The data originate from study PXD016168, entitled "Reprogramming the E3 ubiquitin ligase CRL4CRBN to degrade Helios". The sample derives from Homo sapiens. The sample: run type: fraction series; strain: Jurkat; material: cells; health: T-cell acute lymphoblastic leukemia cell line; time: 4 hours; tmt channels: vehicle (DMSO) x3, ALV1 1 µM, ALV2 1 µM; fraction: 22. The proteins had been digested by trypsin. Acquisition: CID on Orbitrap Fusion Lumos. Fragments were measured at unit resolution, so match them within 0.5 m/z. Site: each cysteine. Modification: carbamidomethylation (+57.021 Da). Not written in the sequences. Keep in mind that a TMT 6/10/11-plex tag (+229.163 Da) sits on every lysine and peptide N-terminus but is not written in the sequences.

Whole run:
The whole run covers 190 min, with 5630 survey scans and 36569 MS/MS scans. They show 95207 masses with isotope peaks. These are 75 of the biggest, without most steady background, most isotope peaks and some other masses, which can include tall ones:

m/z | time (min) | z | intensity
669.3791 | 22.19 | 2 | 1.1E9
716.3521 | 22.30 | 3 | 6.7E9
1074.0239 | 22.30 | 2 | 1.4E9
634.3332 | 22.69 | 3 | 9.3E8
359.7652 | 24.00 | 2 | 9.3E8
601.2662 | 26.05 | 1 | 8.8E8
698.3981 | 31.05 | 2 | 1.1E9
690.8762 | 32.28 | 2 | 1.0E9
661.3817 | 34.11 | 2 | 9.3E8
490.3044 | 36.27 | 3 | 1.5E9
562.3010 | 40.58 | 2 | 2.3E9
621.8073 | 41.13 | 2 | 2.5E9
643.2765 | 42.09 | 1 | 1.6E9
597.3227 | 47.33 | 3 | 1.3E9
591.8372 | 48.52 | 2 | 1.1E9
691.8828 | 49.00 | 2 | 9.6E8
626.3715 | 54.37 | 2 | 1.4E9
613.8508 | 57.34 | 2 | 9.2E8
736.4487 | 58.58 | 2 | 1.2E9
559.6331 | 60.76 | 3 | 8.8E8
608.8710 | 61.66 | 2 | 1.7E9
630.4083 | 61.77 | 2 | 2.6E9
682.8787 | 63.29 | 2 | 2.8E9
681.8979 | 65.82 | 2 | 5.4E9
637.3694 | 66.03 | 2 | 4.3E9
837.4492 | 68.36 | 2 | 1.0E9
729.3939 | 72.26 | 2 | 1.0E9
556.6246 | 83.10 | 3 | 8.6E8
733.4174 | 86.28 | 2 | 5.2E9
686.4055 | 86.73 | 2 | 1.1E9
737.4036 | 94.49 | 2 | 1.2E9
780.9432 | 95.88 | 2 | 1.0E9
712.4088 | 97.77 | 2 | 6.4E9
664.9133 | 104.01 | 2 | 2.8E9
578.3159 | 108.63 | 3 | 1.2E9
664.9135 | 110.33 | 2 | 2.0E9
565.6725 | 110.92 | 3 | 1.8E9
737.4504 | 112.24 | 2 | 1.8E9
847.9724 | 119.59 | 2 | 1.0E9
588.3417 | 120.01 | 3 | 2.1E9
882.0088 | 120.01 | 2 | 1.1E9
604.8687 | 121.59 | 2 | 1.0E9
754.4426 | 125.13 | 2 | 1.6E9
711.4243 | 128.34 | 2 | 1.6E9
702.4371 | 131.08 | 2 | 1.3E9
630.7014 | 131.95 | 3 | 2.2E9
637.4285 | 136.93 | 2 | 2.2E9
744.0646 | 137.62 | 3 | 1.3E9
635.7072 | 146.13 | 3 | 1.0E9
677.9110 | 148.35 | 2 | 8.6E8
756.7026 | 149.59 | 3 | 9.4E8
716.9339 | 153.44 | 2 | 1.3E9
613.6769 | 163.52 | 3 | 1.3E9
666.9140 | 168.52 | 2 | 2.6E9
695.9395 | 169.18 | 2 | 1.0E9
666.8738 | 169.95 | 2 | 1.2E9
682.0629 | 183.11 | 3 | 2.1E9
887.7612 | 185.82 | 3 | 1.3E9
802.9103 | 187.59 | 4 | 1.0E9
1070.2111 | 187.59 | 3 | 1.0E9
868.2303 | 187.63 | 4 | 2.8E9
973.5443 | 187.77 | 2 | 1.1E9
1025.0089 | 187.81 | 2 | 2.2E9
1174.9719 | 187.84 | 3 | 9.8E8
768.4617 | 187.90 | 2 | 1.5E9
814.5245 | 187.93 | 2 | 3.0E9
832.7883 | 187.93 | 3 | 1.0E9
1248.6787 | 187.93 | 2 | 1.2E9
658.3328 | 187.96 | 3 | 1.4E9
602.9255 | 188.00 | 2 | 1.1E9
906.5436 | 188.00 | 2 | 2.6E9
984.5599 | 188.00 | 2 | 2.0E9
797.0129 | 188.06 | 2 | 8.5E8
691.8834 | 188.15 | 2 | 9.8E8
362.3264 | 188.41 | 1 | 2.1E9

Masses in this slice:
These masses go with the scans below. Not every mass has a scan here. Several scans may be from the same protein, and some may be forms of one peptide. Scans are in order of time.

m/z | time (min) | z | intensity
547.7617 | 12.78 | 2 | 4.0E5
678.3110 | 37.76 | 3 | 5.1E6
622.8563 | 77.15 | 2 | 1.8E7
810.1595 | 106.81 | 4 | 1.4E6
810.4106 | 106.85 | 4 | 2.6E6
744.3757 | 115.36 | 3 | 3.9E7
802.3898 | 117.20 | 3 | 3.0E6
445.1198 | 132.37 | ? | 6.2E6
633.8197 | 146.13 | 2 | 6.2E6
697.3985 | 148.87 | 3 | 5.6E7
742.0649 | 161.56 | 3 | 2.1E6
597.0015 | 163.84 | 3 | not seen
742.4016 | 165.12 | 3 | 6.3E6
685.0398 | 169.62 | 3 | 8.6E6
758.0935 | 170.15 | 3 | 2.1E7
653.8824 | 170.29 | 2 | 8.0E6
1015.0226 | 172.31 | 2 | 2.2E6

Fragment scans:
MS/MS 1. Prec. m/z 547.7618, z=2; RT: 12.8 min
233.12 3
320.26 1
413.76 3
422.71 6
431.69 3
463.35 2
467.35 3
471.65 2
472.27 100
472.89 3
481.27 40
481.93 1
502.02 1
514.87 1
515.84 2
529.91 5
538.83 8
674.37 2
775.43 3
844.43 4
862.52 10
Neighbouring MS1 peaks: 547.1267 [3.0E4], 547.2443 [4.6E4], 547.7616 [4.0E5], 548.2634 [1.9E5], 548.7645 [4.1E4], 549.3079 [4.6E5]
Match: SGGDQTSVD
Reliability: probable
Interpreted peaks:
233.12	y(2)+
320.26	y(3)+
538.83	p-H2O++
674.37	b(5)+
775.43	b(6)+
844.43	b(7)-H2O+
862.52	b(7)+

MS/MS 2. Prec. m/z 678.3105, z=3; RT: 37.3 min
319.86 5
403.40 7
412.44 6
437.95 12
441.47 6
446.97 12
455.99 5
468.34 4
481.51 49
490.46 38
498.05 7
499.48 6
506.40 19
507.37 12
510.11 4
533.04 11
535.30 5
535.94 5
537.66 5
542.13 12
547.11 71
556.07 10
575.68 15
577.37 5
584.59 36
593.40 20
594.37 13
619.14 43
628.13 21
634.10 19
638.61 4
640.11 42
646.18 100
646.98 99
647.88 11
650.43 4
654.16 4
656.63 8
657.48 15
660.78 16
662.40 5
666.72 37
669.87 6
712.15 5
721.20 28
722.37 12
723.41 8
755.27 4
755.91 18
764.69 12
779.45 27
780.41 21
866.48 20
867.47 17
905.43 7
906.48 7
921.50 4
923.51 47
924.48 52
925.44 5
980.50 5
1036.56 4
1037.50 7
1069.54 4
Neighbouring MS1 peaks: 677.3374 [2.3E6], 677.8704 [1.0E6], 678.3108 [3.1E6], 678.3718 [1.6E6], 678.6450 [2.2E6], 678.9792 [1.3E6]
Match: THS[Phospho]TSSSLGSGESPFSR
Reliability: uncertain
Alternative assignments: THSTS[Phospho]SSLGSGESPFSR, outside chance; THSTSS[Phospho]SLGSGESPFSR, outside chance; THST[Phospho]SSSLGSGESPFSR, outside chance
Interpreted peaks, assuming the first:
319.86	b(4)-H3PO4++
412.44	b(5)++
468.34	b(2)+
499.48	b(7)++
506.40	y(4)+
535.30	b(9)-H3PO4++
547.11	b(8)-H2O++
556.07	b(8)++
584.59	b(9)++
593.40	y(5)+
628.13	b(10)++
656.63	b(11)++
721.20	b(12)++
722.37	y(6)+
764.69	b(13)++
779.45	y(7)+
866.48	y(8)+
906.48	y(9)-NH3+
923.51	y(9)+
1036.56	y(10)+
1069.54	b(9)-H3PO4+

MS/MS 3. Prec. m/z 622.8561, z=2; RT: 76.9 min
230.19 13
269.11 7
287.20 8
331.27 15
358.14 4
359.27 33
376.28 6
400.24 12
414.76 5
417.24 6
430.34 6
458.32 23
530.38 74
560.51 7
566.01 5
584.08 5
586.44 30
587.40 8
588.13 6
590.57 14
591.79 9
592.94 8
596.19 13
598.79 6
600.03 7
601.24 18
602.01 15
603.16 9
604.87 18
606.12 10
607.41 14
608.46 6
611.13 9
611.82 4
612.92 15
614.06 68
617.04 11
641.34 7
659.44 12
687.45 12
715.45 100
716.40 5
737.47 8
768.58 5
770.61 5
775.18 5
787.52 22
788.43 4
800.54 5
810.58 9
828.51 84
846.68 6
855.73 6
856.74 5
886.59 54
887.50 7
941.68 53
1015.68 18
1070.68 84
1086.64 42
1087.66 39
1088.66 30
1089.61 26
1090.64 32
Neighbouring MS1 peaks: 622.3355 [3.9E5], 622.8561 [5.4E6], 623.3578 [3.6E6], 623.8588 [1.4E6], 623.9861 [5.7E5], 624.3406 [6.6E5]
Match: EVQELLER
Reliability: secure
Interpreted peaks:
287.20	y(2)-NH3+
331.27	a(1)+
359.27	b(1)+
400.24	y(3)-NH3+
417.24	y(3)+
430.34	a(2)+
458.32	b(2)+
530.38	y(4)+
586.44	b(3)+
587.40	b(3)+ isotope
614.06	p-H2O++
641.34	y(5)-H2O+
659.44	y(5)+
687.45	a(4)+
715.45	b(4)+
716.40	b(4)+ isotope
787.52	y(6)+
788.43	y(6)+ isotope
800.54	a(5)+
810.58	b(5)-H2O+
828.51	b(5)+
886.59	y(7)+
887.50	y(7)+ isotope
941.68	b(6)+
1070.68	b(7)+

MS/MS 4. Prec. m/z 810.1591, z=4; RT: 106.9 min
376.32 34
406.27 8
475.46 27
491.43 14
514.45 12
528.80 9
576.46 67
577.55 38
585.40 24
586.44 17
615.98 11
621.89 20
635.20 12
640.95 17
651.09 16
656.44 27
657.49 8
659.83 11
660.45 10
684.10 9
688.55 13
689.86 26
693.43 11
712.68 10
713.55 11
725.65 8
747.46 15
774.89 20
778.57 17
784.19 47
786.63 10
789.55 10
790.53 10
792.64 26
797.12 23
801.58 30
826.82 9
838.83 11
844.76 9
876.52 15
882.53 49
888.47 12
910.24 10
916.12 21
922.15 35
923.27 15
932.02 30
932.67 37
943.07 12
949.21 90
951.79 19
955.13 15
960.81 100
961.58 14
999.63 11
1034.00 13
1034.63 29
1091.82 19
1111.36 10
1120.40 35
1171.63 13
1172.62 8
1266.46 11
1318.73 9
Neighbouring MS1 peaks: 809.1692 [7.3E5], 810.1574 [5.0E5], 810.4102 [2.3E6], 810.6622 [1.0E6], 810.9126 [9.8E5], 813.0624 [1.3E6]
Match: NGLAAGTGQGDFGPNSDGSFHASSSLTVK
Reliability: secure
Interpreted peaks:
376.32	y(1)+
475.46	y(2)+
514.45	b(3)+
576.46	y(3)+
585.40	b(4)+
656.44	b(5)+
657.49	b(5)+ isotope
713.55	b(6)+
725.65	y(12)++
826.82	y(14)++
932.02	y(16)++
960.81	y(17)++
999.63	b(9)+
1034.00	y(18)++
1091.82	y(19)++
1120.40	y(20)++
1171.63	b(11)+
1172.62	b(11)+ isotope
1318.73	b(12)+

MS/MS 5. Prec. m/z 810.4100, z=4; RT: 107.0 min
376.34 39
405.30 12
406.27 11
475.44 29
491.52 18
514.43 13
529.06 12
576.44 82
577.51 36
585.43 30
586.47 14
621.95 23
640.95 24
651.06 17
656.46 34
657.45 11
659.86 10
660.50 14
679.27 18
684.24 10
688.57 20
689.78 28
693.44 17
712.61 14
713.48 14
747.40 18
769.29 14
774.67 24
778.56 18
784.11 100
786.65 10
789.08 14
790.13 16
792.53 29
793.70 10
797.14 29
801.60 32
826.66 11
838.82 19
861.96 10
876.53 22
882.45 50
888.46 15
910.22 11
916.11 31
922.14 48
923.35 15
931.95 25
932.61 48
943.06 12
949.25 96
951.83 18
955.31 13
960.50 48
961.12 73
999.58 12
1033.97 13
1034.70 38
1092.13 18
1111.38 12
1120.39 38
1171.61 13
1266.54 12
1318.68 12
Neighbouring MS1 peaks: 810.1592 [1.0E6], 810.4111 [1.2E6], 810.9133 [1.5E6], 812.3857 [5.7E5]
Match: NGLAAGTGQGDFGPNSDGSFHASSSLTVK as its M+1 isotope
Reliability: secure
Interpreted peaks:
376.34	y(1)+
475.44	y(2)+
514.43	b(3)+
576.44	y(3)+
577.51	y(3)+ isotope
585.43	b(4)+
586.47	b(4)+ isotope
656.46	b(5)+
657.45	b(5)+ isotope
747.40	y(20)+++
790.13	y(21)+++
826.66	y(14)++
931.95	y(16)++
960.50	y(17)++
999.58	b(9)+
1033.97	y(18)++
1120.39	y(20)++
1171.61	b(11)+
1318.68	b(12)+

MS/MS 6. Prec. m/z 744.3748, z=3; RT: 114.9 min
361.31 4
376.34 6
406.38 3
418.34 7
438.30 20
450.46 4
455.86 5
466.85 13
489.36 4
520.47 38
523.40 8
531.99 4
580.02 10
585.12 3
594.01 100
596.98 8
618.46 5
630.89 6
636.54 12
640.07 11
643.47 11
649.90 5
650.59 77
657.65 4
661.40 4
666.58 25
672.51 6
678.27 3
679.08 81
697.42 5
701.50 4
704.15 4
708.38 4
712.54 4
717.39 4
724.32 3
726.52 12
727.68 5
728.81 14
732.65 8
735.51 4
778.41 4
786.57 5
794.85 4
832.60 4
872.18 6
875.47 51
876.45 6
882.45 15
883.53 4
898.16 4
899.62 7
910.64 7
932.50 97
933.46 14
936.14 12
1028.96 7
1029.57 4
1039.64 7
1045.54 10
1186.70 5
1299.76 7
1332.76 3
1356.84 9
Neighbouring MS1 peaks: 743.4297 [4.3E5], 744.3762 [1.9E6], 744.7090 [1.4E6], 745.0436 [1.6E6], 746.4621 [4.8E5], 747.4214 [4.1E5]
Match: HIYPAVEFLGPCEQGER
Reliability: secure
Interpreted peaks:
361.31	y(3)+
406.38	b(5)++
438.30	y(7)++
455.86	b(6)++
466.85	y(8)++
489.36	y(4)+
520.47	b(7)++
523.40	y(9)++
594.01	b(8)++
596.98	y(10)++
618.46	y(5)+
643.47	b(3)+
650.59	b(9)++
661.40	y(11)++
679.08	b(10)++
712.54	a(4)+
778.41	y(6)+
872.18	b(13)++
875.47	y(7)+
910.64	b(6)+
932.50	y(8)+
933.46	y(8)+ isotope
936.14	b(14)++
1039.64	b(7)+
1045.54	y(9)+
1186.70	b(8)+
1299.76	b(9)+
1356.84	b(10)+

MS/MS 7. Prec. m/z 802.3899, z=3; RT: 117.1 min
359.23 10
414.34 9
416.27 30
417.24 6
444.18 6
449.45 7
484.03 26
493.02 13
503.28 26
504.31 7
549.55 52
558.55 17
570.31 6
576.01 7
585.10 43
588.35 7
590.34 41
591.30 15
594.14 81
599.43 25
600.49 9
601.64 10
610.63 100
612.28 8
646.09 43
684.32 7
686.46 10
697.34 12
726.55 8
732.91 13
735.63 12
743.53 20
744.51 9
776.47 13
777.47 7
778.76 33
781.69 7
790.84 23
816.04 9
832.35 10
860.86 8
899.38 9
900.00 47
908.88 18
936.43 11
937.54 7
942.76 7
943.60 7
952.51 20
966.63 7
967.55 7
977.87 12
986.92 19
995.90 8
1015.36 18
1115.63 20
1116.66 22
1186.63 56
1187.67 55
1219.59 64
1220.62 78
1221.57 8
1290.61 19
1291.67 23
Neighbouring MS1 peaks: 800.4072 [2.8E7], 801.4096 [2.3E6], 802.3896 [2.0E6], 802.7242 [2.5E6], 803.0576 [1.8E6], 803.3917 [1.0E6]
Match: ALGQSGPGSMAPWCSVSSGPSR
Reliability: secure
Interpreted peaks:
359.23	y(3)+
414.34	b(2)+
416.27	y(4)+
417.24	y(4)+ isotope
493.02	b(9)++
503.28	y(5)+
504.31	y(5)+ isotope
558.55	b(10)++
585.10	b(11)-H2O++
590.34	y(6)+
591.30	y(6)+ isotope
594.14	b(11)++
599.43	b(4)+
600.49	b(4)+ isotope
610.63	y(11)++
646.09	y(12)++
686.46	b(5)+
735.63	b(13)++
743.53	b(6)+
744.51	b(6)+ isotope
776.47	y(8)+
777.47	y(8)+ isotope
832.35	y(16)++
908.88	b(16)++
936.43	y(9)+
937.54	y(9)+ isotope
966.63	b(9)-H2O+
967.55	b(9)-NH3+
1115.63	b(10)+
1186.63	b(11)+
1219.59	y(11)+
1290.61	y(12)+

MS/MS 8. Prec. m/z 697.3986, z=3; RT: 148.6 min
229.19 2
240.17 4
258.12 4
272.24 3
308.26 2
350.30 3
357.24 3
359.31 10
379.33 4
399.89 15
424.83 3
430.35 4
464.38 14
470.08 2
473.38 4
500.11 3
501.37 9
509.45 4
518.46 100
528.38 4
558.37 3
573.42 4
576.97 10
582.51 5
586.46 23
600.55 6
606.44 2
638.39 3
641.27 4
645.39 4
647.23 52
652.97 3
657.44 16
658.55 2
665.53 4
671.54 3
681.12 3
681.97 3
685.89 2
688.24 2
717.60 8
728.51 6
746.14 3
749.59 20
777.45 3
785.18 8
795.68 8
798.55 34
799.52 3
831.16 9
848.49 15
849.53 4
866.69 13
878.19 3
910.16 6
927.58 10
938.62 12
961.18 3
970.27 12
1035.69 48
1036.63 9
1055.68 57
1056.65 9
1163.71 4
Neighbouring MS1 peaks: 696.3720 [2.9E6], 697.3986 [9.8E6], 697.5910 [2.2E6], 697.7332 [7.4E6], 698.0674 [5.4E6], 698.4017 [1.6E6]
Match: DAGLLVEQPPLAGVAASPR
Reliability: secure
Interpreted peaks:
272.24	y(2)+
359.31	y(3)+
399.89	b(6)++
430.35	y(4)+
464.38	b(7)++
470.08	y(10)++
473.38	b(3)+
501.37	y(5)+
518.46	y(11)++
576.97	b(9)++
586.46	b(4)+
600.55	y(6)+
647.23	y(13)++
657.44	y(7)+
658.55	y(7)+ isotope
671.54	a(5)+
681.97	b(11)++
717.60	b(12)++
728.51	y(8)+
746.14	b(13)++
795.68	b(14)++
798.55	b(6)+
799.52	b(6)+ isotope
831.16	b(15)++
866.69	b(16)++
910.16	b(17)++
927.58	b(7)+
938.62	y(10)+
1035.69	y(11)+
1036.63	y(11)+ isotope
1055.68	b(8)+
1056.65	b(8)+ isotope
1163.71	y(12)+

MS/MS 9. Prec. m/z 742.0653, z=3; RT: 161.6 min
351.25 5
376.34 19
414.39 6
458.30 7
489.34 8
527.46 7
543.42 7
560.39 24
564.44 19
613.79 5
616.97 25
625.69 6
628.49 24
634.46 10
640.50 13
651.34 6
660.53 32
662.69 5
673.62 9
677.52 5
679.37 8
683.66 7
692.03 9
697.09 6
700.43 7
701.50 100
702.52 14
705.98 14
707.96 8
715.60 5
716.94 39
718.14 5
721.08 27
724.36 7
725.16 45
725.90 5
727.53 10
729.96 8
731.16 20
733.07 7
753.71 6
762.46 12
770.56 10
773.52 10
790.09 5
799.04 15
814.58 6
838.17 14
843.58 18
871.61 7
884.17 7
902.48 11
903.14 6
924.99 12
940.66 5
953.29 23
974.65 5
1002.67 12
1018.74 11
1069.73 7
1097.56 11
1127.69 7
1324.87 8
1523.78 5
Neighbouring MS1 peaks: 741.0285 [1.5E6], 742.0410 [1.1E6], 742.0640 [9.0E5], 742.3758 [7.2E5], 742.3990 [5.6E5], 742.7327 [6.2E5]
Match: STAAPLTM[Oxidation]TMCLPDLK
Reliability: uncertain
Alternative assignments: STAAPLTMTM[Oxidation]CLPDLK, uncertain
Interpreted peaks, assuming the first:
351.25	y(4)++
376.34	y(1)+
489.34	y(2)+ or b(3)+
560.39	b(4)+ or b(9)++
616.97	b(10)-H2O++
677.52	y(9)++
697.09	b(11)-H2O++
701.50	y(4)+
702.52	y(4)+ isotope
705.98	b(11)++
762.46	b(12)++
770.56	b(6)+
814.58	y(5)+
843.58	a(7)+
871.61	b(7)+
924.99	b(15)++
974.65	y(6)+
1018.74	b(8)+
1523.78	b(12)+

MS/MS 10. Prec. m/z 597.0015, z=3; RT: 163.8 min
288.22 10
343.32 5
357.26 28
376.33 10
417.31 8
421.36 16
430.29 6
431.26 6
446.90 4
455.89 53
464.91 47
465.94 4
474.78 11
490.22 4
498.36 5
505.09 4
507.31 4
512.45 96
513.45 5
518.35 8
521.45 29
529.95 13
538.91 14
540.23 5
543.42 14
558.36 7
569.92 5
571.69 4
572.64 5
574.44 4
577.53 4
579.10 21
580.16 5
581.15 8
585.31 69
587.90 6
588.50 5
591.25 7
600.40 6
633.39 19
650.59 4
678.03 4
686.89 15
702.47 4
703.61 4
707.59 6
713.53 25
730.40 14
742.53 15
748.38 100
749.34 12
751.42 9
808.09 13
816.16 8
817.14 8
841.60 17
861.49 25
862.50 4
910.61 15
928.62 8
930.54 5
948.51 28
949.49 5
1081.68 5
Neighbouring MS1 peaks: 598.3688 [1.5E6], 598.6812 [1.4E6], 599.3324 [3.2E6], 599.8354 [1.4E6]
Match: LSIGLQSLDDTELR
Reliability: secure
Interpreted peaks:
288.22	y(2)+
343.32	b(1)+
357.26	b(5)++
417.31	y(3)+
421.36	b(6)++
430.29	b(2)+
431.26	y(7)++
455.89	b(7)-H2O++
464.91	b(7)++
474.78	y(8)++
512.45	b(8)-H2O++
518.35	y(4)+
521.45	b(8)++
529.95	y(9)-H2O++
538.91	y(9)++
543.42	b(3)+
569.92	b(9)-H2O++
579.10	b(9)++
600.40	b(4)+
633.39	y(5)+
686.89	b(11)++
713.53	b(5)+
730.40	y(6)-H2O+
742.53	b(12)-H2O++
748.38	y(6)+
749.34	y(6)+ isotope
751.42	b(12)++
808.09	b(13)++
841.60	b(6)+
861.49	y(7)+
862.50	y(7)+ isotope
910.61	b(7)-H2O+
928.62	b(7)+
930.54	y(8)-H2O+
948.51	y(8)+
949.49	y(8)+ isotope

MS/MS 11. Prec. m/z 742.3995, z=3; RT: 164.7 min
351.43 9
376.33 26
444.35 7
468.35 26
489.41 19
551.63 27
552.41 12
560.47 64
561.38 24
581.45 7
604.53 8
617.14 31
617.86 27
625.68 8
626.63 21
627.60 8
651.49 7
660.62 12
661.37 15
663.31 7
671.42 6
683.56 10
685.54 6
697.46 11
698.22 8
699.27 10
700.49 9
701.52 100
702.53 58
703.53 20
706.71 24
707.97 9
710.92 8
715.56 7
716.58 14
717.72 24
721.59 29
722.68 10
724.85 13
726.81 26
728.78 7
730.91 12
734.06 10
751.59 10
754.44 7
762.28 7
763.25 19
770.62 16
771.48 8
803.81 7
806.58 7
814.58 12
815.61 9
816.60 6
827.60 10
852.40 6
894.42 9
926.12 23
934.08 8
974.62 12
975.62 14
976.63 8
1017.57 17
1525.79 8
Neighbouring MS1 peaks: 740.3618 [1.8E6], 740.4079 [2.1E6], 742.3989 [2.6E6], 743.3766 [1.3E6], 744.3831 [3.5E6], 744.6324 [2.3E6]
Match: STAAPLTMTM[Oxidation]CLPDLK as its M+1 isotope
Reliability: probable
Interpreted peaks:
351.43	y(4)++
376.33	y(1)+
489.41	y(2)+
560.47	b(4)+
561.38	b(4)+ isotope
604.53	y(3)+
617.14	b(10)-H2O++
683.56	y(4)-H2O+
701.52	y(4)+
702.53	y(4)+ isotope
770.62	b(6)+
771.48	b(6)+ isotope
814.58	y(5)+
974.62	y(6)+

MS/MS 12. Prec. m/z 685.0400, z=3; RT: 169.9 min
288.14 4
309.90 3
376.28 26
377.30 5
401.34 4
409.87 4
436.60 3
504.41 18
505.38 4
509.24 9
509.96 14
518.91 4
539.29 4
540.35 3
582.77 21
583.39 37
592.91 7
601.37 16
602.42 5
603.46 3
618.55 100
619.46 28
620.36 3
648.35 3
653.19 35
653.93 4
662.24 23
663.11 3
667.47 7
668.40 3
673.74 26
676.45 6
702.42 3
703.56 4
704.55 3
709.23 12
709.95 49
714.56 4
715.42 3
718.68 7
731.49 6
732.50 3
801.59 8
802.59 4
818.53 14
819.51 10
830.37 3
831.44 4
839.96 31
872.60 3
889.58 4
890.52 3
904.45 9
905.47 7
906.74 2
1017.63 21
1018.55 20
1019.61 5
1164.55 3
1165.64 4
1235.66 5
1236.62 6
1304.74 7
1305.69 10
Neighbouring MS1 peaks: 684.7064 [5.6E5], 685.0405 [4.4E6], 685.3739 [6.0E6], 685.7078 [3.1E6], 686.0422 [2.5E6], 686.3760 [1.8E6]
Match: MIEDGEIFASINQK
Reliability: secure
Interpreted peaks:
376.28	y(1)+
377.30	y(1)+ isotope
409.87	y(5)++
504.41	y(2)+
505.38	y(2)+ isotope
509.24	b(7)++
518.91	y(7)++
582.77	b(8)++
601.37	y(3)-NH3+
602.42	y(3)-NH3+ isotope
618.55	b(9)++ or y(3)+
653.19	b(10)-H2O++
662.24	b(10)++
714.56	y(4)-NH3+
731.49	y(4)+
732.50	y(4)+ isotope
801.59	y(5)-NH3+
802.59	y(5)-NH3+ isotope
818.53	y(5)+
819.51	y(5)+ isotope
872.60	y(6)-NH3+
889.58	y(6)+
904.45	b(6)+
905.47	b(6)+ isotope
1017.63	b(7)+
1164.55	b(8)+
1235.66	b(9)+

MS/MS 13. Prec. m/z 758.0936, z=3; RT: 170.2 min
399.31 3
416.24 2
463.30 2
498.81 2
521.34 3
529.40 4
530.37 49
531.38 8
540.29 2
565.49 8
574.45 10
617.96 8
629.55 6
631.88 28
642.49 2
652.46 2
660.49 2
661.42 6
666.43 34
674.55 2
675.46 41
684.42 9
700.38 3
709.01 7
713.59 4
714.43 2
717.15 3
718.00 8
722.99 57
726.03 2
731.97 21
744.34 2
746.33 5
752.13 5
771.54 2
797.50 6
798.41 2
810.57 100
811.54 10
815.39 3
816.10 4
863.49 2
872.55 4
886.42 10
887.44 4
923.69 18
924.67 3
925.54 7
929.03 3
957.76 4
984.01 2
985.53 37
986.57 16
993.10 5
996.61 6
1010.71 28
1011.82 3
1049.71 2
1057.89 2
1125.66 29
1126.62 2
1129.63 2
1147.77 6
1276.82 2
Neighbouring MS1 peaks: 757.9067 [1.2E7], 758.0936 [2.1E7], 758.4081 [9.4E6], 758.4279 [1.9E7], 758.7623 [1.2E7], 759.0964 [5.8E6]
Match: QYYLQAEHSLPALIQIR
Reliability: secure
Interpreted peaks:
521.34	b(2)+
529.40	y(4)+
530.37	y(14)+++
565.49	y(10)-H2O++
574.45	y(10)++
631.88	b(8)++
642.49	y(5)+
666.43	b(3)-H2O+ or b(9)-H2O++
674.55	y(12)++
675.46	b(9)++
684.42	b(3)+
713.59	y(6)+
714.43	y(6)+ isotope
722.99	b(10)-H2O++
731.97	b(10)++
797.50	b(4)+
798.41	b(4)+ isotope
810.57	y(7)+
811.54	y(7)+ isotope
816.10	b(12)++
872.55	b(13)++
923.69	y(8)+
924.67	y(8)+ isotope
925.54	b(5)+
929.03	b(14)++
993.10	b(15)++
996.61	b(6)+
1010.71	y(9)+
1011.82	y(9)+ isotope
1125.66	b(7)+
1126.62	b(7)+ isotope
1147.77	y(10)+
1276.82	y(11)+

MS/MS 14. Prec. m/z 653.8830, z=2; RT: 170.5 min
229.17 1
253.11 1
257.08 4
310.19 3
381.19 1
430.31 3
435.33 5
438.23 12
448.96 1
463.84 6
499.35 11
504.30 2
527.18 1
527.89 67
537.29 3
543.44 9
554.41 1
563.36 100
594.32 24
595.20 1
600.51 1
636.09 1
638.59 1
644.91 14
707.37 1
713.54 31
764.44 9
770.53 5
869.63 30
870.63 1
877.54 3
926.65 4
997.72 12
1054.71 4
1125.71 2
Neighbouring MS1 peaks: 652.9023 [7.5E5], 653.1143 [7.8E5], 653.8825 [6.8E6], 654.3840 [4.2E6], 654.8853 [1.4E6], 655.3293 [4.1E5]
Match: SIIGIGVGAGAY
Reliability: secure
Interpreted peaks:
310.19	y(3)+
381.19	y(4)+
430.31	b(2)+
438.23	y(5)+
537.29	y(6)+
543.44	b(3)+
594.32	y(7)+
595.20	y(7)+ isotope
644.91	p-H2O++
713.54	b(5)+
764.44	y(9)+
770.53	b(6)+
869.63	b(7)+
870.63	b(7)+ isotope
877.54	y(10)+
926.65	b(8)+
997.72	b(9)+
1054.71	b(10)+
1125.71	b(11)+

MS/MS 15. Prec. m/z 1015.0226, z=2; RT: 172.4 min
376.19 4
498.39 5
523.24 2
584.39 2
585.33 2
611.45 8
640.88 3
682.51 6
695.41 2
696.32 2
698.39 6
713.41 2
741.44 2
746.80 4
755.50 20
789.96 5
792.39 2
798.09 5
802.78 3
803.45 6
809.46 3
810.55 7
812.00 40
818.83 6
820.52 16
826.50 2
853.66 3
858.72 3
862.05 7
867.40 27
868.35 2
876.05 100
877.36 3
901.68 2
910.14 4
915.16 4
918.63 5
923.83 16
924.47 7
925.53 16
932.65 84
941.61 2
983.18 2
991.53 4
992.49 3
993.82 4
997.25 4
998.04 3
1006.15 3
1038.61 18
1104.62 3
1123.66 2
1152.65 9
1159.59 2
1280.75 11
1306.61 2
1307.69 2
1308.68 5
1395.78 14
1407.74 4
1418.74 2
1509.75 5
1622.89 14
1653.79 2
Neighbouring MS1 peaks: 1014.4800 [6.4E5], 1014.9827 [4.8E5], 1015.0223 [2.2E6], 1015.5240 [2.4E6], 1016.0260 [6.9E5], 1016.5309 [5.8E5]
Match: MHIAQDINQDNLQLF
Reliability: secure
Interpreted peaks:
498.39	b(2)+
611.45	b(3)+
682.51	b(4)+
755.50	b(11)++
792.39	b(5)-H2O+
810.55	b(5)+
812.00	b(12)++
876.05	b(13)++
925.53	b(6)+
932.65	b(14)++
991.53	y(8)+
992.49	y(8)+ isotope
1006.15	p-H2O++
1038.61	b(7)+
1104.62	y(9)+
1152.65	b(8)+
1280.75	b(9)+
1395.78	b(10)+
1418.74	y(12)+
1509.75	b(11)+
1622.89	b(12)+

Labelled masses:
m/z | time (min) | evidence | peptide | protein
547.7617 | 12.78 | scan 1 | SGGDQTSVD | SH3PXD2B
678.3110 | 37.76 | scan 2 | THS[Phospho]TSSSLGSGESPFSR (site uncertain) | NDRG3
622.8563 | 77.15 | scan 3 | EVQELLER | RSAD1
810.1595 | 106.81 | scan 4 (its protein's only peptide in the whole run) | NGLAAGTGQGDFGPNSDGSFHASSSLTVK | FCGRT (rests on one peptide)
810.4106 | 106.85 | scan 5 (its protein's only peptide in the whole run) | NGLAAGTGQGDFGPNSDGSFHASSSLTVK as its M+1 isotope | FCGRT (rests on one peptide)
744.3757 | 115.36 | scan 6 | HIYPAVEFLGPCEQGER | NFATC2
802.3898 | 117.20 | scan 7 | ALGQSGPGSMAPWCSVSSGPSR | THOC3
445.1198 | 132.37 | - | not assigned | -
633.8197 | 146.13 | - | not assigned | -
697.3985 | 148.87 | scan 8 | DAGLLVEQPPLAGVAASPR | NFATC2
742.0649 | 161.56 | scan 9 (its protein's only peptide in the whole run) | STAAPLTM[Oxidation]TMCLPDLK (site uncertain) | POFUT1 (rests on one peptide)
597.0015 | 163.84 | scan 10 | LSIGLQSLDDTELR | RSAD1
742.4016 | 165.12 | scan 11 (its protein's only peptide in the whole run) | STAAPLTMTM[Oxidation]CLPDLK as its M+1 isotope | POFUT1 (rests on one peptide)
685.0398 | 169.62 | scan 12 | MIEDGEIFASINQK | COPS3
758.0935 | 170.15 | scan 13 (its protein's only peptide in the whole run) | QYYLQAEHSLPALIQIR | PDCD7 (rests on one peptide)
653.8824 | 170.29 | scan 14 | SIIGIGVGAGAY | NDRG3
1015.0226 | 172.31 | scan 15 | MHIAQDINQDNLQLF | NDRG3

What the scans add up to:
- Scans 2, 14 and 15: 3 peptides of Protein NDRG3 (NDRG3, Q9UGV2). These scans cover residues 131-142, 211-225 and 329-345 of its 375 residues.
- Scans 3 and 10: 2 peptides of Radical S-adenosyl methionine domain-containing protein 1, mitochondrial (RSAD1, Q9HA92). These scans cover residues 153-166 and 389-396 of its 442 residues.
- Scans 6 and 8: 2 peptides of Nuclear factor of activated T-cells, cytoplasmic 2 (NFATC2, Q13469). These scans cover residues 132-150 and 344-360 of its 925 residues.